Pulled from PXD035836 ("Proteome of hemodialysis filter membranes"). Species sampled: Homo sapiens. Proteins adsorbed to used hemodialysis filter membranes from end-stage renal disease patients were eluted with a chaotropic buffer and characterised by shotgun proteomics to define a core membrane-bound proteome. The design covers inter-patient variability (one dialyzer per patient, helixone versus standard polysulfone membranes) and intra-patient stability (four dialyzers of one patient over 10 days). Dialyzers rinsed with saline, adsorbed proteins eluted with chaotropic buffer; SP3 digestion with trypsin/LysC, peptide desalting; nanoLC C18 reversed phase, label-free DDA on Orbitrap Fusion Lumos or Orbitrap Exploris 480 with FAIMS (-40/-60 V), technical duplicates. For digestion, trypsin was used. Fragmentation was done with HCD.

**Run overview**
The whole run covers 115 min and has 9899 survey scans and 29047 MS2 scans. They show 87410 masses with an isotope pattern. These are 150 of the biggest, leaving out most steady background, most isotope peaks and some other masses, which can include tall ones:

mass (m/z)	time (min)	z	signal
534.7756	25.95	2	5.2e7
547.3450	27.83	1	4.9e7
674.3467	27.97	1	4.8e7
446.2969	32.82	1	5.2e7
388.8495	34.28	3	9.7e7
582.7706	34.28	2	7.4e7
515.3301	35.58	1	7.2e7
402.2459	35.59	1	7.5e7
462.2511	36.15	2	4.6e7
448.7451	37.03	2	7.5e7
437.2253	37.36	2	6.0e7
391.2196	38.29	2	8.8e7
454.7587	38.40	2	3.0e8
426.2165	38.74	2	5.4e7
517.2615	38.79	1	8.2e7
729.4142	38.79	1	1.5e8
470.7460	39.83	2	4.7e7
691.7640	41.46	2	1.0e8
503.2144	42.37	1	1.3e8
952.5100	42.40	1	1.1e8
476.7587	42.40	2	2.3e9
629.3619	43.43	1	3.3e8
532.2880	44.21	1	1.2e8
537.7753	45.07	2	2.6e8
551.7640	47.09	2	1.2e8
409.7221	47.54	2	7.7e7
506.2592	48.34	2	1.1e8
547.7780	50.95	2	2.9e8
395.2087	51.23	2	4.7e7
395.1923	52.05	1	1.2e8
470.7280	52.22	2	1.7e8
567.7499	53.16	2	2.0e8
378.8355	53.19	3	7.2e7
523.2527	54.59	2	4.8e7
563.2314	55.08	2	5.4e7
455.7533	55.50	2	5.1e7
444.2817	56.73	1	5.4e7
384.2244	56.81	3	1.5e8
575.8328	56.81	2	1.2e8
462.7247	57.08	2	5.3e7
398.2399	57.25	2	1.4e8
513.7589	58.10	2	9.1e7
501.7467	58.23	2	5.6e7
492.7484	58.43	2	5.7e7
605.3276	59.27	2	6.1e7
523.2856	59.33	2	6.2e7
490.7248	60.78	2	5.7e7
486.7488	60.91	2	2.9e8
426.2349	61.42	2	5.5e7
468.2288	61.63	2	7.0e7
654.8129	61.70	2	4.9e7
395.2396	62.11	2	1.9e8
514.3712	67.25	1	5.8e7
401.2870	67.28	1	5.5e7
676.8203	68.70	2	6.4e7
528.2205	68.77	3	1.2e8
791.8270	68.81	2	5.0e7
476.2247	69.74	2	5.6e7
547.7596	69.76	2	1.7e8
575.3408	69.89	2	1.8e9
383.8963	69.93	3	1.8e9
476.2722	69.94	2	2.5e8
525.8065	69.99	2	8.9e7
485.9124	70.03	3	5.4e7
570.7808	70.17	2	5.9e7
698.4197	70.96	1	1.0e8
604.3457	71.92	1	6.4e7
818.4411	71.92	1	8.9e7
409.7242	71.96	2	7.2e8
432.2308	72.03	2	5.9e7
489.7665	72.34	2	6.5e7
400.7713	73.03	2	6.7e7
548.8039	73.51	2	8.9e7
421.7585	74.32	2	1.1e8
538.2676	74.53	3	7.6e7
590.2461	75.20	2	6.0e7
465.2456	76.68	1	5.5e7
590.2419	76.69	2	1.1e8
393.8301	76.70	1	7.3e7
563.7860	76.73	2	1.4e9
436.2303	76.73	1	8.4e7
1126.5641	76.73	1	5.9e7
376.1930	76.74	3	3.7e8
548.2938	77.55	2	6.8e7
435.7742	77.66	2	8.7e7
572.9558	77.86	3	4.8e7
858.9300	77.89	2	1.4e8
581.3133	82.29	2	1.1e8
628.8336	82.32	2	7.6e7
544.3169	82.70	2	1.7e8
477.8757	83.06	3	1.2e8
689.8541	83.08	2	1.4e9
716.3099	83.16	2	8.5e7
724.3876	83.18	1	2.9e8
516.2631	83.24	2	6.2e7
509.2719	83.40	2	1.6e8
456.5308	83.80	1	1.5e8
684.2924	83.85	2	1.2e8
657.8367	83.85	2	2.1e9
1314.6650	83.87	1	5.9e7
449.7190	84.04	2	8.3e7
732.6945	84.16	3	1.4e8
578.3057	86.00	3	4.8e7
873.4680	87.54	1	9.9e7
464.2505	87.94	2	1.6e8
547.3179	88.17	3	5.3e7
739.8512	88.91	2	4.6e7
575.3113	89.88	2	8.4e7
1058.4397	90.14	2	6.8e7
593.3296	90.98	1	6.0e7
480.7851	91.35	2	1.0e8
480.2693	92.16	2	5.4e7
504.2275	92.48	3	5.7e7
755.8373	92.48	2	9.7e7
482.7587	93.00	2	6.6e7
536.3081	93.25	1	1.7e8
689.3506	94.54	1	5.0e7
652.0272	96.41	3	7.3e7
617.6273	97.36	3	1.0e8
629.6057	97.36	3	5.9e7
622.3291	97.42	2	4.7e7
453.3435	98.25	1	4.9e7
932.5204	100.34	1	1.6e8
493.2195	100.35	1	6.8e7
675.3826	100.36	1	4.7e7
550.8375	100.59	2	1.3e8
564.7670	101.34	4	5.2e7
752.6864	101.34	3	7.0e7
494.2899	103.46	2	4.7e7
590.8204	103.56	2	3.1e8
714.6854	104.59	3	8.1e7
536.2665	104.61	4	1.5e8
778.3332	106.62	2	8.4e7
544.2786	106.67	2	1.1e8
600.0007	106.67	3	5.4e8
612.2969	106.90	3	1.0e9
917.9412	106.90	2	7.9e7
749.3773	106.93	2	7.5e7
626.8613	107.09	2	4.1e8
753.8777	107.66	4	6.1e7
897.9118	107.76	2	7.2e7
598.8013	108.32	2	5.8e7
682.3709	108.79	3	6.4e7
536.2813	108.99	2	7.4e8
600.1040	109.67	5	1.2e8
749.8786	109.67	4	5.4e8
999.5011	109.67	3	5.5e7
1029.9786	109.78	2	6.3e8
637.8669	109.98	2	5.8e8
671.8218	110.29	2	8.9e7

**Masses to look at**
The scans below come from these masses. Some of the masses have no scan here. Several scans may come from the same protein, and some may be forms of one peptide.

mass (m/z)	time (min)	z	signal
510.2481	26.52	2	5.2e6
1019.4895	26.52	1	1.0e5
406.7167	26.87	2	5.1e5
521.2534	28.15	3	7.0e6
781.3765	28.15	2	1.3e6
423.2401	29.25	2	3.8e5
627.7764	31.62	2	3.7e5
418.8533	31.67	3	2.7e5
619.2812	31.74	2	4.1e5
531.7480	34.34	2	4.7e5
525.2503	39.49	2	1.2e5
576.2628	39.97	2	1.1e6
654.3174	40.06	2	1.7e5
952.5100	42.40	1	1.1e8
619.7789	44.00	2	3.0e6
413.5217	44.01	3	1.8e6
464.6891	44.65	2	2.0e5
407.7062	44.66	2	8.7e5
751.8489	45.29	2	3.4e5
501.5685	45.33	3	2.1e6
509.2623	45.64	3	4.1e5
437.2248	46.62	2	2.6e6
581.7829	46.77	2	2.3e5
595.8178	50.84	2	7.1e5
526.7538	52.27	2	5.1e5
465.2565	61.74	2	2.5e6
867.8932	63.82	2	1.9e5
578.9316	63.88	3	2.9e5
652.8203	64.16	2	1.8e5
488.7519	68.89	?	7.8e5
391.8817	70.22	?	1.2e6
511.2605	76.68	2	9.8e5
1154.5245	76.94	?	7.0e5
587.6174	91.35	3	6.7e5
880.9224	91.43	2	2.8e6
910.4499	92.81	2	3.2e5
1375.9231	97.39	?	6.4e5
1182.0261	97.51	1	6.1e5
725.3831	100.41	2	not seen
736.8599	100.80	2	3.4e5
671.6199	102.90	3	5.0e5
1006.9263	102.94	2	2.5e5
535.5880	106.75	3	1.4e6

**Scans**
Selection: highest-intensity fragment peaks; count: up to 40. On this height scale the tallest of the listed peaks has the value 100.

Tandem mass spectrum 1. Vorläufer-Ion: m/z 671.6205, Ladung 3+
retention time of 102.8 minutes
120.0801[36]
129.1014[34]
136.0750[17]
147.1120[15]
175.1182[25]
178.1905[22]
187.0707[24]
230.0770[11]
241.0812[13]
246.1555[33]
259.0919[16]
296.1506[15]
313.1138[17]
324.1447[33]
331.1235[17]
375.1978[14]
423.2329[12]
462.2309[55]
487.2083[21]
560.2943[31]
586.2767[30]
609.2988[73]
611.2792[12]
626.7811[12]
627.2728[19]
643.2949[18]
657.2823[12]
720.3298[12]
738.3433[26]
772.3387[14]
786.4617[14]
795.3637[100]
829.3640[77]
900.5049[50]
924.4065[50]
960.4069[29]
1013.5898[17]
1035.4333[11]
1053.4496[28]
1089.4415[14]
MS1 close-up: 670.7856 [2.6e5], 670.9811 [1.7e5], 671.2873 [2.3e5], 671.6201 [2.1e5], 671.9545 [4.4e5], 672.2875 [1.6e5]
Best candidate: HWYVGEGMEEGEFSEAR
P(correct): 99%
Source protein: Tubulin alpha-1B chain (TUBA1B, P68363) (or a close relative)
Assignments: 120.0801 = imm. F; 136.0750 = imm. Y; 175.1182 = y1; 187.0707 = internal GE; 241.0812 = internal EE-H2O; 246.1555 = y2; 259.0919 = internal EE; 296.1506 = a2; 324.1447 = b2; 375.1978 = y3; 462.2309 = y4; 487.2083 = b3; 586.2767 = b4; 609.2988 = y5; 643.2949 = b5; 720.3298 = y6-H2O; 738.3433 = y6; 772.3387 = b6; 795.3637 = y7; 829.3640 = b7; 924.4065 = y8; 960.4069 = b8; 1035.4333 = y9-H2O; 1053.4496 = y9; 1089.4415 = b9

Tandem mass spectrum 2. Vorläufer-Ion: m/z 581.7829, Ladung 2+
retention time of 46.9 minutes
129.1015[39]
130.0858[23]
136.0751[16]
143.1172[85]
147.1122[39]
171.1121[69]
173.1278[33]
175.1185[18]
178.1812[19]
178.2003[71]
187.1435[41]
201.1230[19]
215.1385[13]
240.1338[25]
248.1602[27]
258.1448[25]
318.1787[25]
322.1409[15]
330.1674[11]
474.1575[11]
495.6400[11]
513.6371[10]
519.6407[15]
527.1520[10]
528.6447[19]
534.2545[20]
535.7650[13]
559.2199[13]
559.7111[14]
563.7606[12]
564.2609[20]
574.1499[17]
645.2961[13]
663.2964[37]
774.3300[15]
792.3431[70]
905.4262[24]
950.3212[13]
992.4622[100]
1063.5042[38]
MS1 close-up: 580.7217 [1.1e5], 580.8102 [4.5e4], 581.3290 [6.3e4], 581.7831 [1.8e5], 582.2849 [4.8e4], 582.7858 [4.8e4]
Best candidate: VASLEESEGNK
P(correct): 99%
Source protein: Cytoskeleton-associated protein 4 (CKAP4, Q07065)
Assignments: 129.1015 = y1-H2O; 130.0858 = y1-NH3; 143.1172 = a2; 147.1122 = y1; 171.1121 = b2; 173.1278 = internal SL-CO; 201.1230 = internal SL; 240.1338 = b3-H2O; 258.1448 = b3; 318.1787 = y3; 330.1674 = internal SLE; 534.2545 = y5; 645.2961 = y6-H2O; 663.2964 = y6; 774.3300 = y7-H2O; 792.3431 = y7; 905.4262 = y8; 992.4622 = y9; 1063.5042 = y10

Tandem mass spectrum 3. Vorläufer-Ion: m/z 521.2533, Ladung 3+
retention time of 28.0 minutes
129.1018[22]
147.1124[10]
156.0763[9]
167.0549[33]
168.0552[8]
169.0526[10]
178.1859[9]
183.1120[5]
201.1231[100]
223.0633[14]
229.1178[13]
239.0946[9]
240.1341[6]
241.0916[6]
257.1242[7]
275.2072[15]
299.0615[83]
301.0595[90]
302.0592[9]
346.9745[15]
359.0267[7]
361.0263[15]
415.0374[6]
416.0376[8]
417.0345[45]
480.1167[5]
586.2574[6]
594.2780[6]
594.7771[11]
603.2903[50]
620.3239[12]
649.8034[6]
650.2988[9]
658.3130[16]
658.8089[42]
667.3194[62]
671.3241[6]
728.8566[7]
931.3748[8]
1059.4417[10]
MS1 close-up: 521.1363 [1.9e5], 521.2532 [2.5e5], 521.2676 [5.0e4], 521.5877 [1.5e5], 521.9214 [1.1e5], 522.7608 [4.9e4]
Best candidate: DLQGRDEQSEEKK
P(correct): 90%
Source protein: Myosin-9 (MYH9, P35579)
Assignments: 129.1018 = y1-H2O; 147.1124 = y1; 201.1231 = a2; 229.1178 = b2; 275.2072 = y2; 594.7771 = y10-NH3(2+); 603.2903 = y10(2+); 620.3239 = y5; 658.3130 = y11-H2O(2+); 658.8089 = y11-NH3(2+); 667.3194 = y11(2+)

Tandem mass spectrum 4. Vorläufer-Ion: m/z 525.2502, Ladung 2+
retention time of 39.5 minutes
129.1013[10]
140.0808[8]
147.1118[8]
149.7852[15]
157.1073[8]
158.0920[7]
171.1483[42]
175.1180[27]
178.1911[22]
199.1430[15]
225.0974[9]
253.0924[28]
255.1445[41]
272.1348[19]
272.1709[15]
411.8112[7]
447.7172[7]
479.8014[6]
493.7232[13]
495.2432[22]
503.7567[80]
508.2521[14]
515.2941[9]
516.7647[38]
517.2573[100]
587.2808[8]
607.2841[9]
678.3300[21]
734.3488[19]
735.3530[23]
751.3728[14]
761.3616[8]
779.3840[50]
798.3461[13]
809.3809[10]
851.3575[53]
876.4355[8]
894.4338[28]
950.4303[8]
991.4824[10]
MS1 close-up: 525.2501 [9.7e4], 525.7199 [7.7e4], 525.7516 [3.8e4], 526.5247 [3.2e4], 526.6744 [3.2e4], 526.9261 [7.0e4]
Best candidate: VVSEENMNK
P(correct): 55%
Source protein: Complement factor H-related protein 5 (CFHR5, Q9BXR6), if the peptide is right
Assignments: 129.1013 = y1-H2O; 147.1118 = y1; 171.1483 = a2; 199.1430 = b2; 851.3575 = y7; 950.4303 = y8

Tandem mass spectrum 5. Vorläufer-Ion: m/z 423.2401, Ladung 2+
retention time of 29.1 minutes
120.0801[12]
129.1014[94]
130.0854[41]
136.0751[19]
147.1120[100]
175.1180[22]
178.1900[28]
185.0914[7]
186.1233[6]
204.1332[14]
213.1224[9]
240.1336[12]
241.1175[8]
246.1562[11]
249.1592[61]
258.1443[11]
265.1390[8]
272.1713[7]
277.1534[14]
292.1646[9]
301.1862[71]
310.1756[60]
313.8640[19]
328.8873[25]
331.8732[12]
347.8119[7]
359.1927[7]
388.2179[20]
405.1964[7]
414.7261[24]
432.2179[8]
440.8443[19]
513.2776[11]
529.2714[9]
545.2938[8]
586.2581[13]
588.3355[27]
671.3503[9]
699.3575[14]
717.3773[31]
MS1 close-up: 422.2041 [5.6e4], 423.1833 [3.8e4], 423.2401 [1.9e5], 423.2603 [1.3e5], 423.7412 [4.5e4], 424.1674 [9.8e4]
Best candidate: KESLSPGK
P(correct): 99%
Source protein: Nexilin (NEXN, Q0ZGT2)
Assignments: 129.1014 = y1-H2O; 130.0854 = y1-NH3; 147.1120 = y1; 185.0914 = internal SP; 186.1233 = y2-H2O; 204.1332 = y2; 240.1336 = b2-H2O; 241.1175 = b2-NH3; 258.1443 = b2; 301.1862 = y3; 359.1927 = y7(2+); 388.2179 = y4; 414.7261 = p-NH3(2+); 545.2938 = b5; 588.3355 = y6; 699.3575 = b7; 717.3773 = y7

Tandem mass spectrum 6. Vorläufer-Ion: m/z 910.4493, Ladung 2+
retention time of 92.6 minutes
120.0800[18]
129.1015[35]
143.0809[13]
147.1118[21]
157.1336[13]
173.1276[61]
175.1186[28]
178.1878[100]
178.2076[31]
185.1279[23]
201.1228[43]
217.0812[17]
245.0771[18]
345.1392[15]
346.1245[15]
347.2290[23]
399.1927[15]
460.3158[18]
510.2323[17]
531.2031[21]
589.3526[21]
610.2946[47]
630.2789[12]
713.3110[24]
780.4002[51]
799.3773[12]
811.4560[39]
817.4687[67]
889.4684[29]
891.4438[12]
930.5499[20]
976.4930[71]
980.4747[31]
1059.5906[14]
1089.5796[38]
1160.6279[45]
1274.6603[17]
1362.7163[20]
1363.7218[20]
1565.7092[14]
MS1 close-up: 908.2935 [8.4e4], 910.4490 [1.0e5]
Best candidate: SLTDENALSGNEELTVK
P(correct): 99%
Source protein: Endoplasmin (HSP90B1, P14625)
Assignments: 129.1015 = y1-H2O; 147.1118 = y1; 173.1276 = a2; 201.1228 = b2; 346.1245 = internal TDE; 347.2290 = y3; 399.1927 = b4-H2O; 460.3158 = y4; 589.3526 = y5; 713.3110 = b7-H2O; 889.4684 = y8; 976.4930 = y9; 1089.5796 = y10; 1160.6279 = y11; 1274.6603 = y12

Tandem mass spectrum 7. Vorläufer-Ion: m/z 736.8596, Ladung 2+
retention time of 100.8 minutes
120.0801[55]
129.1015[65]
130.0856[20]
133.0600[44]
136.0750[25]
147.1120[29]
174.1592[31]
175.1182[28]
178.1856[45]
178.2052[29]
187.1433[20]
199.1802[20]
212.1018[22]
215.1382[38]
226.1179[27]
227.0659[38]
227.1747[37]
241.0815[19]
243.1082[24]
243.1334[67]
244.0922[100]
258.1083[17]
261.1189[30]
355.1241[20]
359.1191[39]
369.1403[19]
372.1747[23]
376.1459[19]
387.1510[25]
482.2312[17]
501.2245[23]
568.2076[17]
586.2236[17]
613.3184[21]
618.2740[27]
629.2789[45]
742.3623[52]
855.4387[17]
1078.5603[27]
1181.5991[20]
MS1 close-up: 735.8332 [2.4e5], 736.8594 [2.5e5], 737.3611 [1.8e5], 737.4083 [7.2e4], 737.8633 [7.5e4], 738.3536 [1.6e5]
Best candidate: LEEEQIILEDQN
P(correct): 99%
Source protein: Myosin-9 (MYH9, P35579)
Assignments: 133.0600 = y1; 199.1802 = internal II-CO; 215.1382 = a2; 227.1747 = internal II; 243.1082 = y2-H2O; 243.1334 = b2; 244.0922 = y2-NH3; 258.1083 = internal EQ; 261.1189 = y2; 359.1191 = y3-NH3; 369.1403 = internal EEQ-H2O; 372.1747 = b3; 376.1459 = y3; 387.1510 = internal EEQ; 501.2245 = b4; 618.2740 = y5; 629.2789 = b5; 742.3623 = b6; 855.4387 = b7

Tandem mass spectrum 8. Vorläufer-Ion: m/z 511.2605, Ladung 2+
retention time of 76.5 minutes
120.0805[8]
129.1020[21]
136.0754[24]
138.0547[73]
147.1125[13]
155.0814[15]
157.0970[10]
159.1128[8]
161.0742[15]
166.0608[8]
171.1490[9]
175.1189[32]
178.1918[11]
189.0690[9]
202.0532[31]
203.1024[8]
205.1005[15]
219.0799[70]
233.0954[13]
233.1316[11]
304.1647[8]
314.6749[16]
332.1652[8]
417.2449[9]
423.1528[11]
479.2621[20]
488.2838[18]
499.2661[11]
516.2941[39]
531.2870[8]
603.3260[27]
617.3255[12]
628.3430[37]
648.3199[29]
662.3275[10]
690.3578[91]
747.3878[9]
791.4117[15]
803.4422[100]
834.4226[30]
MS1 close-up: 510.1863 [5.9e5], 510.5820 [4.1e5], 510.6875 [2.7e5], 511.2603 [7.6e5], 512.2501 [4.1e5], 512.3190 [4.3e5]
Best candidate: AM[Oxidation]ISSPPFR
P(correct): 99%
Source protein: Complement factor H-related protein 5 (CFHR5, Q9BXR6)
Assignments: 120.0805 = imm. F; 155.0814 = b2-CH4SO; 175.1189 = y1; 219.0799 = b2; 332.1652 = b3; 479.2621 = p-CH4SO(2+); 499.2661 = y4-NH3; 516.2941 = y4; 603.3260 = y5; 690.3578 = y6; 803.4422 = y7

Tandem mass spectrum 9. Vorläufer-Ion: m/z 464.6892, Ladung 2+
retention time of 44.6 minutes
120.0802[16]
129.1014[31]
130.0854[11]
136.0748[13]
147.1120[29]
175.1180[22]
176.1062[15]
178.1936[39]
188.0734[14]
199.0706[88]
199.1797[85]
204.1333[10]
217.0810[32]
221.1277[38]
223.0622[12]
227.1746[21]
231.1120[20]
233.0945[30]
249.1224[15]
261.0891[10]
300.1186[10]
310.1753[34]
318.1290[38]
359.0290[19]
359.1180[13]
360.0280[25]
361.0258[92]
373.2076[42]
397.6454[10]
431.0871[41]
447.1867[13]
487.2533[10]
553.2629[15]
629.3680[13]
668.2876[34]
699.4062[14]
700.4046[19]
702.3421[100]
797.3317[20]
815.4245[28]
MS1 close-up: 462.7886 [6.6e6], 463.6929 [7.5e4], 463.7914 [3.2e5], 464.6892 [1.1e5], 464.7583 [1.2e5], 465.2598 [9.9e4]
Best candidate: MEDAGDYK
P(correct): 99%
Source protein: SLAM family member 5 (CD84, Q9UIB8)
Assignments: 129.1014 = y1-H2O; 130.0854 = y1-NH3; 136.0748 = imm. Y; 147.1120 = y1; 233.0945 = a2; 261.0891 = b2; 310.1753 = y2; 553.2629 = y5; 668.2876 = y6; 797.3317 = y7

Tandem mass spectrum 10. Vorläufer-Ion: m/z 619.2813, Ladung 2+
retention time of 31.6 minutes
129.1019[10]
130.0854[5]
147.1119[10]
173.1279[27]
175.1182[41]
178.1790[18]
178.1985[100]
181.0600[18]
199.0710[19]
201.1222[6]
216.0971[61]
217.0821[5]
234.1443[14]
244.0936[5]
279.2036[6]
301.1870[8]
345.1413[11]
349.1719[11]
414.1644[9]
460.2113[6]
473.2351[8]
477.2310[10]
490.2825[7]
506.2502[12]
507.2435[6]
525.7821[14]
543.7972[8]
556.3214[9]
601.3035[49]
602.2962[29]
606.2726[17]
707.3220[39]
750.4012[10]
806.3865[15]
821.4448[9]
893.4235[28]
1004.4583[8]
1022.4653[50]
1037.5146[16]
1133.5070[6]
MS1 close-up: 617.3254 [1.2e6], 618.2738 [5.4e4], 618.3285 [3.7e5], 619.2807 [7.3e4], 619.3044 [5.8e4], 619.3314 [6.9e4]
Best candidate: SQESVTEQDSK
P(correct): 99%
Source protein: Immunoglobulin kappa light chain (P0DOX7) (or a close relative)
Assignments: 129.1019 = y1-H2O; 130.0854 = y1-NH3; 147.1119 = y1; 173.1279 = internal VT-CO; 199.0710 = b2-NH3; 201.1222 = internal VT; 216.0971 = b2; 217.0821 = internal ES; 234.1443 = y2; 244.0936 = internal QD; 345.1413 = b3; 349.1719 = y3; 414.1644 = b4-H2O; 477.2310 = y4; 606.2726 = y5; 707.3220 = y6; 806.3865 = y7; 893.4235 = y8; 1004.4583 = y9-H2O; 1022.4653 = y9; 1133.5070 = y10-NH3

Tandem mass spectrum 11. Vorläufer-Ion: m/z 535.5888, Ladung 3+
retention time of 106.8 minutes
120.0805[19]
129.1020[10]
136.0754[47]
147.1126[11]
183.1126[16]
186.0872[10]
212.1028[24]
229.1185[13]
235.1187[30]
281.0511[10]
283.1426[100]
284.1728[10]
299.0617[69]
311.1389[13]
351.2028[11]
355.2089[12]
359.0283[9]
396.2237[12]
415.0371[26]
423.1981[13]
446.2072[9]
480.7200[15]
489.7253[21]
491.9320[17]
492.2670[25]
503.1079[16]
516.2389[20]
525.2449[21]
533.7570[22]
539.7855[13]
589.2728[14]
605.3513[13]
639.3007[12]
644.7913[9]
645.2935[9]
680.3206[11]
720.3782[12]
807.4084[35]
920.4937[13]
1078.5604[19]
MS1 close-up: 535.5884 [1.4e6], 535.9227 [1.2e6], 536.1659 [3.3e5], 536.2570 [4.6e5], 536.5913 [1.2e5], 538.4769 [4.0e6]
Best candidate: unassigned

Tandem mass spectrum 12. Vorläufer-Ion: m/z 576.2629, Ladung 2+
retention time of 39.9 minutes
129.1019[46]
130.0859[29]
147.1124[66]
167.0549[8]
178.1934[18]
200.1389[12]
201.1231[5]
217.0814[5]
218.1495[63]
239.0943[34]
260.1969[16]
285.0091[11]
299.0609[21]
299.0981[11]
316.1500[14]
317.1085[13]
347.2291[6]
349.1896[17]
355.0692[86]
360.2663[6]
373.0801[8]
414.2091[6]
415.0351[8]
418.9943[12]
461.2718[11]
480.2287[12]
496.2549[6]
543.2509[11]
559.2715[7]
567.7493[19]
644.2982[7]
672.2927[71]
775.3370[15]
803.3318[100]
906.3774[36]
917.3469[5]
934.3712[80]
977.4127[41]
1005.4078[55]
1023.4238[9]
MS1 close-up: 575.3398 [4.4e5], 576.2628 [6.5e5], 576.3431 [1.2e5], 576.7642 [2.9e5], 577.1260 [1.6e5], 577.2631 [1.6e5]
Best candidate: RQEEEMMAK
P(correct): 99%
Source protein: Myosin-9 (MYH9, P35579)
Assignments: 129.1019 = y1-H2O; 130.0859 = y1-NH3; 147.1124 = y1; 200.1389 = y2-H2O; 201.1231 = y2-NH3; 218.1495 = y2; 349.1896 = y3; 414.2091 = b3; 480.2287 = y4; 543.2509 = b4; 567.7493 = p-NH3(2+); 644.2982 = a5; 672.2927 = b5; 775.3370 = a6; 803.3318 = b6; 906.3774 = a7; 917.3469 = b7-NH3; 934.3712 = b7; 977.4127 = y8-H2O; 1005.4078 = b8

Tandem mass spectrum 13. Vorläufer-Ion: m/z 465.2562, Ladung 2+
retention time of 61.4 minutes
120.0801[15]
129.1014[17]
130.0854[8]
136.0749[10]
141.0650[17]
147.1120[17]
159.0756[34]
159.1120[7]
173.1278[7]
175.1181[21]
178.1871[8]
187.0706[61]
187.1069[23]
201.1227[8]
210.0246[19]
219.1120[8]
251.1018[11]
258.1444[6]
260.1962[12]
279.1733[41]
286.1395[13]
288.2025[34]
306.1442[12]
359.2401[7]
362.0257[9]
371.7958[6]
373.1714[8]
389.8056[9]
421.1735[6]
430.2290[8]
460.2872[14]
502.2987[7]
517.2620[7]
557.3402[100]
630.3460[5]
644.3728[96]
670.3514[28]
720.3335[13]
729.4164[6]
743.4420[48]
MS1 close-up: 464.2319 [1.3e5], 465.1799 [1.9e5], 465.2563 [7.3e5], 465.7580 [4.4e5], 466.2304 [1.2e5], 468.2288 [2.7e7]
Best candidate: GEVSPTALR
P(correct): 99%
Source protein: Solute carrier family 2, facilitated glucose transporter member 1 (SLC2A1, P11166)
Assignments: 159.0756 = a2; 159.1120 = internal VS-CO; 175.1181 = y1; 187.0706 = b2; 187.1069 = internal VS; 258.1444 = a3; 279.1733 = y5(2+); 286.1395 = b3; 288.2025 = y2; 359.2401 = y3; 373.1714 = b4; 460.2872 = y4; 557.3402 = y5; 644.3728 = y6; 743.4420 = y7

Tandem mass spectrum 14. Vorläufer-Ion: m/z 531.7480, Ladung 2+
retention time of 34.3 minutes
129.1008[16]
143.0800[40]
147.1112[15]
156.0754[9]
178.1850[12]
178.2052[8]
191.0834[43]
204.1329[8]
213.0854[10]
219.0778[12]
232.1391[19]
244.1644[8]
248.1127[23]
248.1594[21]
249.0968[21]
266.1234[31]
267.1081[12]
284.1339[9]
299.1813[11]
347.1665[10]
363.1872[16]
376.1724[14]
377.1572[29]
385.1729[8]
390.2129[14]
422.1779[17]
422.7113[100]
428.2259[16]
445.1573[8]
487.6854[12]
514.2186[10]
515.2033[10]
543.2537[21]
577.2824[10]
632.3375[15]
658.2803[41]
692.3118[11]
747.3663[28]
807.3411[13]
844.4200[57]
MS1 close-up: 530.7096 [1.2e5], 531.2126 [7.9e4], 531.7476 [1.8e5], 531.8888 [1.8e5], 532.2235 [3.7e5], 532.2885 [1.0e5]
Best candidate: SMPDNTAAQK
P(correct): 75%
Source protein: Myosin-9 (MYH9, P35579) (or a close relative), if the peptide is right
Assignments: 129.1008 = y1-H2O; 147.1112 = y1; 191.0834 = a2; 219.0778 = b2; 422.7113 = y8(2+); 632.3375 = y6; 747.3663 = y7; 844.4200 = y8

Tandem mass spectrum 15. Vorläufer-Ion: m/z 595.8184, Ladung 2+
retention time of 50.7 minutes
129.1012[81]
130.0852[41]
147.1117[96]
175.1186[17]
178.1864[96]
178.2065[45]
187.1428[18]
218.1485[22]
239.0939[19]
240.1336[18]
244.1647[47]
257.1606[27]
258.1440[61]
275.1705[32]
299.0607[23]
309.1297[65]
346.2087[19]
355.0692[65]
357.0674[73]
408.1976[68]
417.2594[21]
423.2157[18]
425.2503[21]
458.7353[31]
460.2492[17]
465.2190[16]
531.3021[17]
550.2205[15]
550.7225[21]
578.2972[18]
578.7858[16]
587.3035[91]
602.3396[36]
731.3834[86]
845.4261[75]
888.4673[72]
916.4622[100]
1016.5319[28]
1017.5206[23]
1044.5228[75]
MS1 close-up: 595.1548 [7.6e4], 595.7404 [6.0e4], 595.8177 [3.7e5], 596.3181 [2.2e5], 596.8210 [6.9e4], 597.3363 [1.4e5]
Best candidate: RFLNAENAQK
P(correct): 99%
Source protein: Ran-specific GTPase-activating protein (RANBP1, P43487)
Assignments: 129.1012 = y1-H2O; 130.0852 = y1-NH3; 147.1117 = y1; 257.1606 = y2-H2O; 258.1440 = y2-NH3; 275.1705 = y2; 346.2087 = y3; 417.2594 = b3; 423.2157 = b7(2+); 458.7353 = b8(2+); 460.2492 = y4; 531.3021 = b4; 587.3035 = p-NH3(2+); 602.3396 = b5; 731.3834 = b6; 845.4261 = b7; 888.4673 = a8; 916.4622 = b8; 1016.5319 = a9; 1044.5228 = b9

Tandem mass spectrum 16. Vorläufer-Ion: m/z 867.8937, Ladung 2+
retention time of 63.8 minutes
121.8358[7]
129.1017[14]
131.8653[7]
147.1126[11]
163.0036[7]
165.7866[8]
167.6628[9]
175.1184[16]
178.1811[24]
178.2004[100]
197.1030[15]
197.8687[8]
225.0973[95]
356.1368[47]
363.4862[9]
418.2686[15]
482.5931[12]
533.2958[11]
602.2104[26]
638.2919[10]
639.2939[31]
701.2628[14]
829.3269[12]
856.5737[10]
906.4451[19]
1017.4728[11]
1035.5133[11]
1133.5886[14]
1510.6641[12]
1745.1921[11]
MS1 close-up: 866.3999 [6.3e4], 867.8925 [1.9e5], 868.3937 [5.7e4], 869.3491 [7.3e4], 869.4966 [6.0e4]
Best candidate: SHMMDVQGSTQDSAIK
P(correct): 99%
Source protein: Protein disulfide-isomerase A4 (PDIA4, P13667)
Assignments: 129.1017 = y1-H2O; 147.1126 = y1; 197.1030 = a2; 225.0973 = b2; 356.1368 = b3; 418.2686 = y4; 533.2958 = y5; 602.2104 = b5; 701.2628 = b6; 829.3269 = b7; 906.4451 = y9; 1017.4728 = y10-NH3; 1133.5886 = y11; 1510.6641 = y14

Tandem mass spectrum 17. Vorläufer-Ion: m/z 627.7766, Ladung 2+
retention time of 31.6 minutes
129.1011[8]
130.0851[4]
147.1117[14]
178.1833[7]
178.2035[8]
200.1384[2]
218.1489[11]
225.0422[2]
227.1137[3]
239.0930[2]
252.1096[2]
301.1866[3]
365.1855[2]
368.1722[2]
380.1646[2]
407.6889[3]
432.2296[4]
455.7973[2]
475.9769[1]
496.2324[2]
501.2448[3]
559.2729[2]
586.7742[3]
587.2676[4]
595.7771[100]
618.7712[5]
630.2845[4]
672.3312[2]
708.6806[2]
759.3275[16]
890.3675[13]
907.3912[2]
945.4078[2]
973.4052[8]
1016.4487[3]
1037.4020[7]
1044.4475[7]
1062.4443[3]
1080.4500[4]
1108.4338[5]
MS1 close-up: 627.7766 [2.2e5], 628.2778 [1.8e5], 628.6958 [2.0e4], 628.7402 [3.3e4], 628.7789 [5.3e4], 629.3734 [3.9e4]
Compared with scan 12, this peptide measures about 103.03 Da heavier. Recurring here: scan 12's y1 and y2. Shifted by that mass: scan 12's b7 to 1037.4020 (b8 here), b8 to 1108.4338 (b9 here).
Best candidate: SRQEEEMM[Oxidation]AK
P(correct): 99%
Source protein: Myosin-9 (MYH9, P35579)
Assignments: 129.1011 = y1-H2O; 130.0851 = y1-NH3; 147.1117 = y1; 200.1384 = y2-H2O; 218.1489 = y2; 227.1137 = b2-NH3; 301.1866 = y3-CH4SO; 365.1855 = y3; 380.1646 = b6(2+); 432.2296 = y4-CH4SO; 496.2324 = y4; 501.2448 = b4; 595.7771 = p-CH4SO(2+); 618.7712 = p-H2O(2+); 630.2845 = b5; 759.3275 = b6; 890.3675 = b7; 973.4052 = b8-CH4SO; 1037.4020 = b8; 1044.4475 = b9-CH4SO; 1080.4500 = a9; 1108.4338 = b9

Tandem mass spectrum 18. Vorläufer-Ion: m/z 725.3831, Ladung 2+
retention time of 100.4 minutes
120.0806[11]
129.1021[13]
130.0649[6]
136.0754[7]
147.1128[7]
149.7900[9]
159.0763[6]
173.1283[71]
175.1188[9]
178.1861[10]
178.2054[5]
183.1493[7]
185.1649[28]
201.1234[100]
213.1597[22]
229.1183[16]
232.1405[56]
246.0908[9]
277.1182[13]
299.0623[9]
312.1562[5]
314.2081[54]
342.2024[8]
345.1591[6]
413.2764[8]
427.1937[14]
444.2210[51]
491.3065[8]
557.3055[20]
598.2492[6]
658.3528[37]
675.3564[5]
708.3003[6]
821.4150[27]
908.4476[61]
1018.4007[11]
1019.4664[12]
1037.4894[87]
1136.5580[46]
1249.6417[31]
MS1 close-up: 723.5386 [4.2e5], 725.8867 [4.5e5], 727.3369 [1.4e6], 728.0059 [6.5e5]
Best candidate: TVLVESYTLPDGR
P(correct): 99%
Source protein: Actin-related protein 2 (ACTR2, P61160)
Assignments: 136.0754 = imm. Y; 173.1283 = a2; 175.1188 = y1; 185.1649 = internal VL-CO; 201.1234 = b2; 213.1597 = internal VL; 229.1183 = internal VE; 232.1405 = y2; 314.2081 = b3; 342.2024 = internal LVE; 413.2764 = b4; 427.1937 = y4-NH3; 444.2210 = y4; 557.3055 = y5; 658.3528 = y6; 821.4150 = y7; 908.4476 = y8; 1037.4894 = y9; 1136.5580 = y10; 1249.6417 = y11

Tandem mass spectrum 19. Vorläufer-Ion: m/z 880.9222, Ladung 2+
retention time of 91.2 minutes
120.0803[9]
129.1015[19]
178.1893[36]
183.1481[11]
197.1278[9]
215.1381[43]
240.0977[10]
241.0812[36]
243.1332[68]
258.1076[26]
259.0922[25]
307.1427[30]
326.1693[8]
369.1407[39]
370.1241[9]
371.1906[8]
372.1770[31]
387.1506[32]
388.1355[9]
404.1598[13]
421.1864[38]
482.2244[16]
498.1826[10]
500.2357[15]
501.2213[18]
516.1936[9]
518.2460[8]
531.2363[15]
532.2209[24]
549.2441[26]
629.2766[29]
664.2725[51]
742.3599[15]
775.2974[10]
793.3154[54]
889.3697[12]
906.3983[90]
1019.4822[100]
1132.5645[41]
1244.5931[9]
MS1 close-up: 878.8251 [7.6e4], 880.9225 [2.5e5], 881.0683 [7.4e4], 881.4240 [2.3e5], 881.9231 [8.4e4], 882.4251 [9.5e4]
Relative to scan 7, this peptide measures about 288.13 Da heavier. Recurring here: that scan's b2, b3, b4, b5 and b6. Shifted by that mass: scan 7's y1 to 421.1864 (y3 here), y2 to 549.2441 (y4 here), y3 to 664.2725 (y5 here), y5 to 906.3983 (y7 here).
Best candidate: LEEEQIILEDQNC[Carbamidomethyl]K
P(correct): 99%
Source protein: Myosin-9 (MYH9, P35579)
Assignments: 129.1015 = y1-H2O; 215.1381 = a2; 240.0977 = internal EQ-H2O; 241.0812 = internal EE-H2O; 243.1332 = b2; 258.1076 = internal EQ; 259.0922 = internal EE; 307.1427 = y2; 369.1407 = internal EEQ-H2O; 370.1241 = internal EEE-H2O; 371.1906 = internal EQI; 372.1770 = b3; 387.1506 = internal EEQ; 388.1355 = internal EEE; 404.1598 = y3-NH3; 421.1864 = y3; 500.2357 = internal EEQI; 501.2213 = b4; 516.1936 = internal EEEQ; 531.2363 = y4-H2O; 532.2209 = y4-NH3; 549.2441 = y4; 629.2766 = b5; 664.2725 = y5; 742.3599 = b6; 775.2974 = y6-H2O; 793.3154 = y6; 889.3697 = y7-NH3; 906.3983 = y7; 1019.4822 = y8; 1132.5645 = y9

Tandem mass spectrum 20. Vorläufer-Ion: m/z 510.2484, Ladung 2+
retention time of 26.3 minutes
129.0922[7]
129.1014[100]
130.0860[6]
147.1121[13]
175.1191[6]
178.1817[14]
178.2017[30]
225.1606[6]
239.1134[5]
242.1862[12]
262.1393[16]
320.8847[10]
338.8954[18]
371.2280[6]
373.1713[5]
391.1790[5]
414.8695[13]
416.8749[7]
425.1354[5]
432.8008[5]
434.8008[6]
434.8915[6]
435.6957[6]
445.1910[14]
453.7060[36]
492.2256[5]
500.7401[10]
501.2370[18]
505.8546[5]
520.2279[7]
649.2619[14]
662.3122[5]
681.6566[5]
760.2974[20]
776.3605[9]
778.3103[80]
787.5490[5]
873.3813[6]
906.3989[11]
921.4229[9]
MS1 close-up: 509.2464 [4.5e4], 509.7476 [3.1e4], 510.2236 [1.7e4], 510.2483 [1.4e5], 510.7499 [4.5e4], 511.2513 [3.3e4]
Best candidate: LKEEEEDK
P(correct): 99%
Source protein: Calreticulin (CALR, P27797)
Assignments: 129.1014 = y1-H2O; 130.0860 = y1-NH3; 147.1121 = y1; 225.1606 = b2-NH3; 242.1862 = b2; 262.1393 = y2; 371.2280 = b3; 373.1713 = y3-H2O; 391.1790 = y3; 445.1910 = y7-NH3(2+); 453.7060 = y7(2+); 501.2370 = p-H2O(2+); 520.2279 = y4; 649.2619 = y5; 760.2974 = y6-H2O; 778.3103 = y6; 873.3813 = b7; 906.3989 = y7

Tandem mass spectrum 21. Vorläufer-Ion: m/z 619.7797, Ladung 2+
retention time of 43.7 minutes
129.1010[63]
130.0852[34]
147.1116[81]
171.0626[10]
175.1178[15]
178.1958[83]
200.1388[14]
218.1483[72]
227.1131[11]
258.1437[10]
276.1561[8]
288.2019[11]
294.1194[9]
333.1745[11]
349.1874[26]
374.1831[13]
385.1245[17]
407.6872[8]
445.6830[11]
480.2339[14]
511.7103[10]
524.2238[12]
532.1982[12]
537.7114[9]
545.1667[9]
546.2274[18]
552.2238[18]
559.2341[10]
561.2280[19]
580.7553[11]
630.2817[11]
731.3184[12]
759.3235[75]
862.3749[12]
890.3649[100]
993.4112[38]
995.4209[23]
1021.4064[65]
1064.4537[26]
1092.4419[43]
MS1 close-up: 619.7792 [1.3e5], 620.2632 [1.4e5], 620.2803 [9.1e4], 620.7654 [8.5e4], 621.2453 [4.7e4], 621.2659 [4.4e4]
Compared with scan 17, this peptide measures about 15.99 Da lighter. Recurring here: that scan's b5, b6, b7, y1 and y2. Moved by the same mass: scan 17's b8 to 1021.4064, b9 to 1092.4419, y3 to 349.1874, y4 to 480.2339.
Best candidate: SRQEEEMMAK
P(correct): 99%
Source protein: Myosin-9 (MYH9, P35579)
Assignments: 129.1010 = y1-H2O; 130.0852 = y1-NH3; 147.1116 = y1; 200.1388 = y2-H2O; 218.1483 = y2; 227.1131 = b2-NH3; 349.1874 = y3; 445.6830 = b7(2+); 480.2339 = y4; 537.7114 = b9-H2O(2+); 630.2817 = b5; 759.3235 = b6; 862.3749 = a7; 890.3649 = b7; 993.4112 = a8; 995.4209 = y8; 1021.4064 = b8; 1092.4419 = b9

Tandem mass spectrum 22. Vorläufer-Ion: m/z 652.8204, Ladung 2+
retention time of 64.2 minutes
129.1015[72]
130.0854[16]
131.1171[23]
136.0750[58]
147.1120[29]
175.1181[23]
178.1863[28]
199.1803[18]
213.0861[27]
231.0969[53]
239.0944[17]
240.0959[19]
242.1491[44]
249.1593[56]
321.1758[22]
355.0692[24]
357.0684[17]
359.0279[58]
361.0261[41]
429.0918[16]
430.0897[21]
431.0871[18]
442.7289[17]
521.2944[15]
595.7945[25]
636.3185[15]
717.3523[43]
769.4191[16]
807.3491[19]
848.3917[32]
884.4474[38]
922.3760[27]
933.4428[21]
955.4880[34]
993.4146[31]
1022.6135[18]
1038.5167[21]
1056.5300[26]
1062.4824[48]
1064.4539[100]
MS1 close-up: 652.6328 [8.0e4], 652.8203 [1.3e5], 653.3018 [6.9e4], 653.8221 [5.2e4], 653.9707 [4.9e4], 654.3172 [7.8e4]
Best candidate: LQRELEDATET
P(correct): 99%
Source protein: Myosin-9 (MYH9, P35579)
Assignments: 231.0969 = y2-H2O; 242.1491 = b2; 442.7289 = b7(2+); 769.4191 = b6; 884.4474 = b7; 955.4880 = b8; 1038.5167 = b9-H2O; 1056.5300 = b9

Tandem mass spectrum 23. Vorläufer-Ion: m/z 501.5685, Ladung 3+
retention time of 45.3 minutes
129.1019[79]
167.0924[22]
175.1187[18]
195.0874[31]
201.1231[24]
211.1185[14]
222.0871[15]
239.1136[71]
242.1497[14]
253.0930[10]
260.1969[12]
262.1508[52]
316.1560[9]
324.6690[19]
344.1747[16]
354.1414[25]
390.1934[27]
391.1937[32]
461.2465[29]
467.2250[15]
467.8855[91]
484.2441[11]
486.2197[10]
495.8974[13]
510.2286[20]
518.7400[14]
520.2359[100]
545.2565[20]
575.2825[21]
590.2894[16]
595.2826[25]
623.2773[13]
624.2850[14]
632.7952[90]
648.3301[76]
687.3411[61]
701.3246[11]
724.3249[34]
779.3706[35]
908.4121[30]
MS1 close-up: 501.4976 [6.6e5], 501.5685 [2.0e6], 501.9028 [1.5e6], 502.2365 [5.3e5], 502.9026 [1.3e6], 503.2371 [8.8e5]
Best candidate: THDLQEMKEESR
P(correct): 99%
Source protein: Solute carrier family 2, facilitated glucose transporter member 1 (SLC2A1, P11166)
Assignments: 175.1187 = y1; 211.1185 = a2; 239.1136 = b2; 242.1497 = internal LQ; 253.0930 = internal HD; 262.1508 = y2; 316.1560 = y5-NH3(2+); 324.6690 = y5(2+); 354.1414 = b3; 390.1934 = y6(2+); 391.1937 = y3; 467.2250 = b4; 467.8855 = y11(3+); 486.2197 = internal DLQE; 495.8974 = p-NH3(3+); 510.2286 = y8-NH3(2+); 518.7400 = y8(2+); 520.2359 = y4; 575.2825 = y9(2+); 595.2826 = b5; 624.2850 = y10-NH3(2+); 632.7952 = y10(2+); 648.3301 = y5; 701.3246 = y11(2+); 724.3249 = b6; 779.3706 = y6; 908.4121 = y7

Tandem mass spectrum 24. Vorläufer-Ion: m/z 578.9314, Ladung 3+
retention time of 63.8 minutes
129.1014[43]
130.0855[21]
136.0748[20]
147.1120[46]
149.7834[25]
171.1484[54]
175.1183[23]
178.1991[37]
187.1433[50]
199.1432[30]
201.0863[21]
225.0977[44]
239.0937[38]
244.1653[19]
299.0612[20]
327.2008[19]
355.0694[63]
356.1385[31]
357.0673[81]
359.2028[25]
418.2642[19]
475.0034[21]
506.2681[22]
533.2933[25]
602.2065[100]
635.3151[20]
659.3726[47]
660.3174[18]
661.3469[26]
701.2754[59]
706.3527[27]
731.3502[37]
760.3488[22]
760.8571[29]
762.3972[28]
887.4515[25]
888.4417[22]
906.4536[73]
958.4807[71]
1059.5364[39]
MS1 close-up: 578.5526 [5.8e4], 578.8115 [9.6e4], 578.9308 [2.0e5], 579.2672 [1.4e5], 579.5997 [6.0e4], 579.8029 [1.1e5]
The same neutral mass as scan 16, in a different charge state and at about the same time. Recurring here: that scan's b2, b3, b5, b6, y1, y4, y5 and y9.
Best candidate: SHMMDVQGSTQDSAIK
P(correct): 99%
Source protein: Protein disulfide-isomerase A4 (PDIA4, P13667)
Assignments: 129.1014 = y1-H2O; 130.0855 = y1-NH3; 147.1120 = y1; 225.0977 = b2; 356.1385 = b3; 418.2642 = y4; 533.2933 = y5; 602.2065 = b5; 661.3469 = y6; 701.2754 = b6; 762.3972 = y7; 888.4417 = y9-H2O; 906.4536 = y9

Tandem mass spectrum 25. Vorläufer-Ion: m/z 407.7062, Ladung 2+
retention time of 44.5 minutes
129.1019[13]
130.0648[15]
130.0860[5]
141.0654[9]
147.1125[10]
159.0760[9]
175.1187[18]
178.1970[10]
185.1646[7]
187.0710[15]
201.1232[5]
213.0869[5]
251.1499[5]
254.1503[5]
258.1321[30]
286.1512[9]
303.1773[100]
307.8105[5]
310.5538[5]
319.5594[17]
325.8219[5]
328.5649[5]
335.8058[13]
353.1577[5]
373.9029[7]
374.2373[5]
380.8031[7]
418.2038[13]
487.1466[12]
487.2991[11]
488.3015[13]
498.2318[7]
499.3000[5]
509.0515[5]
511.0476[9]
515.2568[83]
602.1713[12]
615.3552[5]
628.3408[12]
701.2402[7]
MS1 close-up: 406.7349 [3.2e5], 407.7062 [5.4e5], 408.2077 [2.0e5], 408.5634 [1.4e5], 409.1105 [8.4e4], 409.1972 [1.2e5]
Best candidate: ADLPDQR
P(correct): 99%
Source protein: Ras-related protein Rab-27B (RAB27B, O00194)
Assignments: 159.0760 = a2; 175.1187 = y1; 187.0710 = b2; 213.0869 = internal PD; 258.1321 = y4(2+); 286.1512 = y2-NH3; 303.1773 = y2; 418.2038 = y3; 498.2318 = y4-NH3; 515.2568 = y4; 628.3408 = y5

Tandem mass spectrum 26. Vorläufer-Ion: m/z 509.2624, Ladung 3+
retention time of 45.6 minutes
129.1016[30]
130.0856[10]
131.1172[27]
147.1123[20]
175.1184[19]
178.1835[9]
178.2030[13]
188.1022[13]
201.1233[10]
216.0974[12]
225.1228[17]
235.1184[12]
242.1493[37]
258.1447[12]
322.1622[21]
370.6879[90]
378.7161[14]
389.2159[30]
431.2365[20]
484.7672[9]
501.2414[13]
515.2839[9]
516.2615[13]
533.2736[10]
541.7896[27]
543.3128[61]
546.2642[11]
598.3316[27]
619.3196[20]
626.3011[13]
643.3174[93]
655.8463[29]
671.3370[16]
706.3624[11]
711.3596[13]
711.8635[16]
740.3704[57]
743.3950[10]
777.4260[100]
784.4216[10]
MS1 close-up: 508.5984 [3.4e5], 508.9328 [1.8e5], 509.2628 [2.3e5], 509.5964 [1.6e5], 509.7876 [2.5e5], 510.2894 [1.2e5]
Best candidate: NTDLNLERSHAQK
P(correct): 99%
Source protein: Myosin-9 (MYH9, P35579)
Assignments: 129.1016 = y1-H2O; 130.0856 = y1-NH3; 147.1123 = y1; 188.1022 = a2; 216.0974 = b2; 258.1447 = y2-NH3; 484.7672 = y8(2+); 533.2736 = y9-NH3(2+); 541.7896 = y9(2+); 598.3316 = y10(2+); 626.3011 = b11(2+); 655.8463 = y11(2+); 671.3370 = b6; 706.3624 = y12(2+)

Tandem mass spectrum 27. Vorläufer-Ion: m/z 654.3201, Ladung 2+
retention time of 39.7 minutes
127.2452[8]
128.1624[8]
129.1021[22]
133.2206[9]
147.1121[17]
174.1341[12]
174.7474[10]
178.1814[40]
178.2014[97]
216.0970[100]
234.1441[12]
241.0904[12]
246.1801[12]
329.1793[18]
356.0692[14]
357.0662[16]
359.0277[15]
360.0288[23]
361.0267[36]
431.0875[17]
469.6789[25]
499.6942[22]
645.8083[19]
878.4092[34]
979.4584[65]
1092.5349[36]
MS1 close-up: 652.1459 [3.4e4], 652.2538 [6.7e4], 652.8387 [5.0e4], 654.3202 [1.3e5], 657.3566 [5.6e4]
Best candidate: TNLTEEEEKSK
P(correct): 99%
Source protein: Myosin-9 (MYH9, P35579)
Assignments: 129.1021 = y1-H2O; 147.1121 = y1; 216.0970 = b2; 234.1441 = y2; 329.1793 = b3; 645.8083 = p-NH3(2+); 878.4092 = y7; 979.4584 = y8; 1092.5349 = y9

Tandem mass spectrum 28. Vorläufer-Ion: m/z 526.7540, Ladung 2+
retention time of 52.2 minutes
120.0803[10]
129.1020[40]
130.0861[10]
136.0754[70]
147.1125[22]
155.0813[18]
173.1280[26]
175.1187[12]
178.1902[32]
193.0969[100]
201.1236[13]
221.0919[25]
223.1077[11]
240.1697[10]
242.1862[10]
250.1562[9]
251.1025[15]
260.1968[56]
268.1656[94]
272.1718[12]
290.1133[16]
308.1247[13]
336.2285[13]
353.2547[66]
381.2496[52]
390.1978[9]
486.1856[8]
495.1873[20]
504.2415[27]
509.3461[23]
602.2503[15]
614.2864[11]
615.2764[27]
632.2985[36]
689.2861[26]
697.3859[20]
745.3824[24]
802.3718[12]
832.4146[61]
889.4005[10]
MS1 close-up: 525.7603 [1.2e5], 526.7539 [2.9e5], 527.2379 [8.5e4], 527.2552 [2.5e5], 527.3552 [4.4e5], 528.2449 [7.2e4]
Best candidate: GYSLQNNEK
P(correct): 99%
Source protein: Complement factor H-related protein 5 (CFHR5, Q9BXR6)
Assignments: 129.1020 = y1-H2O; 130.0861 = y1-NH3; 136.0754 = imm. Y; 147.1125 = y1; 173.1280 = internal SL-CO; 193.0969 = a2; 201.1236 = internal SL; 221.0919 = b2; 223.1077 = internal YS-CO; 251.1025 = internal YS; 290.1133 = b3-H2O; 308.1247 = b3; 390.1978 = y3; 504.2415 = y4; 614.2864 = y5-H2O; 615.2764 = y5-NH3; 632.2985 = y5; 745.3824 = y6; 832.4146 = y7

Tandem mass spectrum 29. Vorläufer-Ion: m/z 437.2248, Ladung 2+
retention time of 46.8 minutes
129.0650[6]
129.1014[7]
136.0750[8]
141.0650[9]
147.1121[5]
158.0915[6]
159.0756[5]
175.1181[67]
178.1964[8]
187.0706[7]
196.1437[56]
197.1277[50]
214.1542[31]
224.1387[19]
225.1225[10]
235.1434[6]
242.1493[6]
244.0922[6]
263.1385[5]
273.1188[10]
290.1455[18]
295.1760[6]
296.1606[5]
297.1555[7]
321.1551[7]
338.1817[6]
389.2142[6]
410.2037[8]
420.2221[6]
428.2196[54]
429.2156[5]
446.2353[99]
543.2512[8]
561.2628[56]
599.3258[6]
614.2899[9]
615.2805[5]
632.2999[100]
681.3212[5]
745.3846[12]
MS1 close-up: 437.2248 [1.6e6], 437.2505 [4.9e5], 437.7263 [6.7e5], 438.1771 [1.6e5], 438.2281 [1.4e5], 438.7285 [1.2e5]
Best candidate: QLAEQER
P(correct): 60%
Alternative assignments: QLAQEER, probability 30%
Source protein: Inner centromere protein (INCENP, Q9NQS7), if the peptide is right
Assignments under the best match: 158.0915 = y1-NH3; 175.1181 = y1; 214.1542 = a2; 224.1387 = b2-H2O; 225.1225 = b2-NH3; 242.1493 = b2; 295.1760 = b3-H2O; 296.1606 = b3-NH3; 428.2196 = p-H2O(2+); 543.2512 = y4-H2O; 561.2628 = y4; 614.2899 = y5-H2O; 632.2999 = y5; 681.3212 = b6-H2O; 745.3846 = y6

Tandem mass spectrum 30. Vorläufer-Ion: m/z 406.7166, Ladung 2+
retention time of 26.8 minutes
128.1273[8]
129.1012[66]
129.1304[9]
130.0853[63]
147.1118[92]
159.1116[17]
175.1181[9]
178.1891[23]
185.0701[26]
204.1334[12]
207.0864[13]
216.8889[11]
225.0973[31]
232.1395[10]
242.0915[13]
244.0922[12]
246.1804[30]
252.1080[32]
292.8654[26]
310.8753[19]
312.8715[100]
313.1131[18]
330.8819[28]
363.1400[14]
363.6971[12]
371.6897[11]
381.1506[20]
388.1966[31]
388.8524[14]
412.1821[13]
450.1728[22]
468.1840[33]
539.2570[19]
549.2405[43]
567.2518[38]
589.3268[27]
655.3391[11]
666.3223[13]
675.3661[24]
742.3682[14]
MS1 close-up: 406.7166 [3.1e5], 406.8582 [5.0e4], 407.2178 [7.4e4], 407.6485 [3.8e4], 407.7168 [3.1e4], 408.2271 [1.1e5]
Best candidate: HNESVVK
P(correct): 99%
Source protein: 26S proteasome non-ATPase regulatory subunit 14 (PSMD14, O00487)
Assignments: 129.1012 = y1-H2O; 130.0853 = y1-NH3; 147.1118 = y1; 244.0922 = internal NE; 246.1804 = y2; 252.1080 = b2; 363.1400 = b3-H2O; 381.1506 = b3; 450.1728 = b4-H2O; 468.1840 = b4; 539.2570 = a5; 549.2405 = b5-H2O; 567.2518 = b5; 666.3223 = b6; 675.3661 = y6

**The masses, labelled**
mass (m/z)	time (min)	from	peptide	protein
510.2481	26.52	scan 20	LKEEEEDK	CALR
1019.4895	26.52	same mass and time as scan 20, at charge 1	LKEEEEDK	CALR
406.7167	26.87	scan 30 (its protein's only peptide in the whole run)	HNESVVK	PSMD14 (rests on one peptide)
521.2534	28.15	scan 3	DLQGRDEQSEEKK	MYH9
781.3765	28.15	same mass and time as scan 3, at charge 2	DLQGRDEQSEEKK	MYH9
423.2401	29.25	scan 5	KESLSPGK	NEXN
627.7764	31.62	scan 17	SRQEEEMM[Oxidation]AK	MYH9
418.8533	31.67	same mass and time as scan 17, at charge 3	SRQEEEMM[Oxidation]AK	MYH9
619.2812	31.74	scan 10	SQESVTEQDSK	Immunoglobulin kappa light chain (P0DOX7) (or a close relative)
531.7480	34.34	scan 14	SMPDNTAAQK (uncertain)	MYH9 (or a close relative), if the peptide is right
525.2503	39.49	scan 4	VVSEENMNK (uncertain)	CFHR5, if the peptide is right
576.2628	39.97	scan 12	RQEEEMMAK	MYH9
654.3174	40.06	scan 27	TNLTEEEEKSK	MYH9
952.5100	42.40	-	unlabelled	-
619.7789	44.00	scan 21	SRQEEEMMAK	MYH9
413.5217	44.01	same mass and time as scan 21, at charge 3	SRQEEEMMAK	MYH9
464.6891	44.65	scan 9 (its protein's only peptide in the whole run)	MEDAGDYK	CD84 (rests on one peptide)
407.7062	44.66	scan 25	ADLPDQR	RAB27B
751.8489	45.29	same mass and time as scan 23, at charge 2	THDLQEMKEESR	SLC2A1
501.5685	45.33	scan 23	THDLQEMKEESR	SLC2A1
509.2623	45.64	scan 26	NTDLNLERSHAQK	MYH9
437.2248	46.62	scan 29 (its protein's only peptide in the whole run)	QLAEQER (uncertain)	INCENP, if the peptide is right (rests on one peptide)
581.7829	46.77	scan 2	VASLEESEGNK	CKAP4
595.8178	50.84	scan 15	RFLNAENAQK	RANBP1
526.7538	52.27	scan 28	GYSLQNNEK	CFHR5
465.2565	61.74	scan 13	GEVSPTALR	SLC2A1
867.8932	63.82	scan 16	SHMMDVQGSTQDSAIK	PDIA4
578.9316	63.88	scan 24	SHMMDVQGSTQDSAIK	PDIA4
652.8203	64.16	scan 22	LQRELEDATET	MYH9
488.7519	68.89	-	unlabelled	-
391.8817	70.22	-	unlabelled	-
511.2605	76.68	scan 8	AM[Oxidation]ISSPPFR	CFHR5
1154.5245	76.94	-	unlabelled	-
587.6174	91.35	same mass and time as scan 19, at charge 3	LEEEQIILEDQNC[Carbamidomethyl]K	MYH9
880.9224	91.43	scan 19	LEEEQIILEDQNC[Carbamidomethyl]K	MYH9
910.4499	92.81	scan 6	SLTDENALSGNEELTVK	HSP90B1
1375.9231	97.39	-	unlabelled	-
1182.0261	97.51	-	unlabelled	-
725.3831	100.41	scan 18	TVLVESYTLPDGR	ACTR2
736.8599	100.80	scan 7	LEEEQIILEDQN	MYH9
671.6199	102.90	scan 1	HWYVGEGMEEGEFSEAR	TUBA1B (or a close relative)
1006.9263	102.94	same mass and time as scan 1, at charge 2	HWYVGEGMEEGEFSEAR	TUBA1B (or a close relative)
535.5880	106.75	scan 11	unlabelled	-

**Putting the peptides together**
- Scans 3, 7, 12, 17, 19, 21, 22, 26 and 27: 8 peptides of Myosin-9 (MYH9, P35579). These scans cover residues 841-850, 976-989, 1006-1016, 1572-1584, 1763-1775 and 1896-1906 of its 1960 residues. Scan 14 may belong here too.
- Scans 8 and 28: 2 peptides of Complement factor H-related protein 5 (CFHR5, Q9BXR6). These scans cover residues 117-125 and 547-555 of its 569 residues. Scan 4 may belong here too.
- Scans 13 and 23: 2 peptides of Solute carrier family 2, facilitated glucose transporter member 1 (SLC2A1, P11166). These scans cover residues 145-153 and 238-249 of its 492 residues.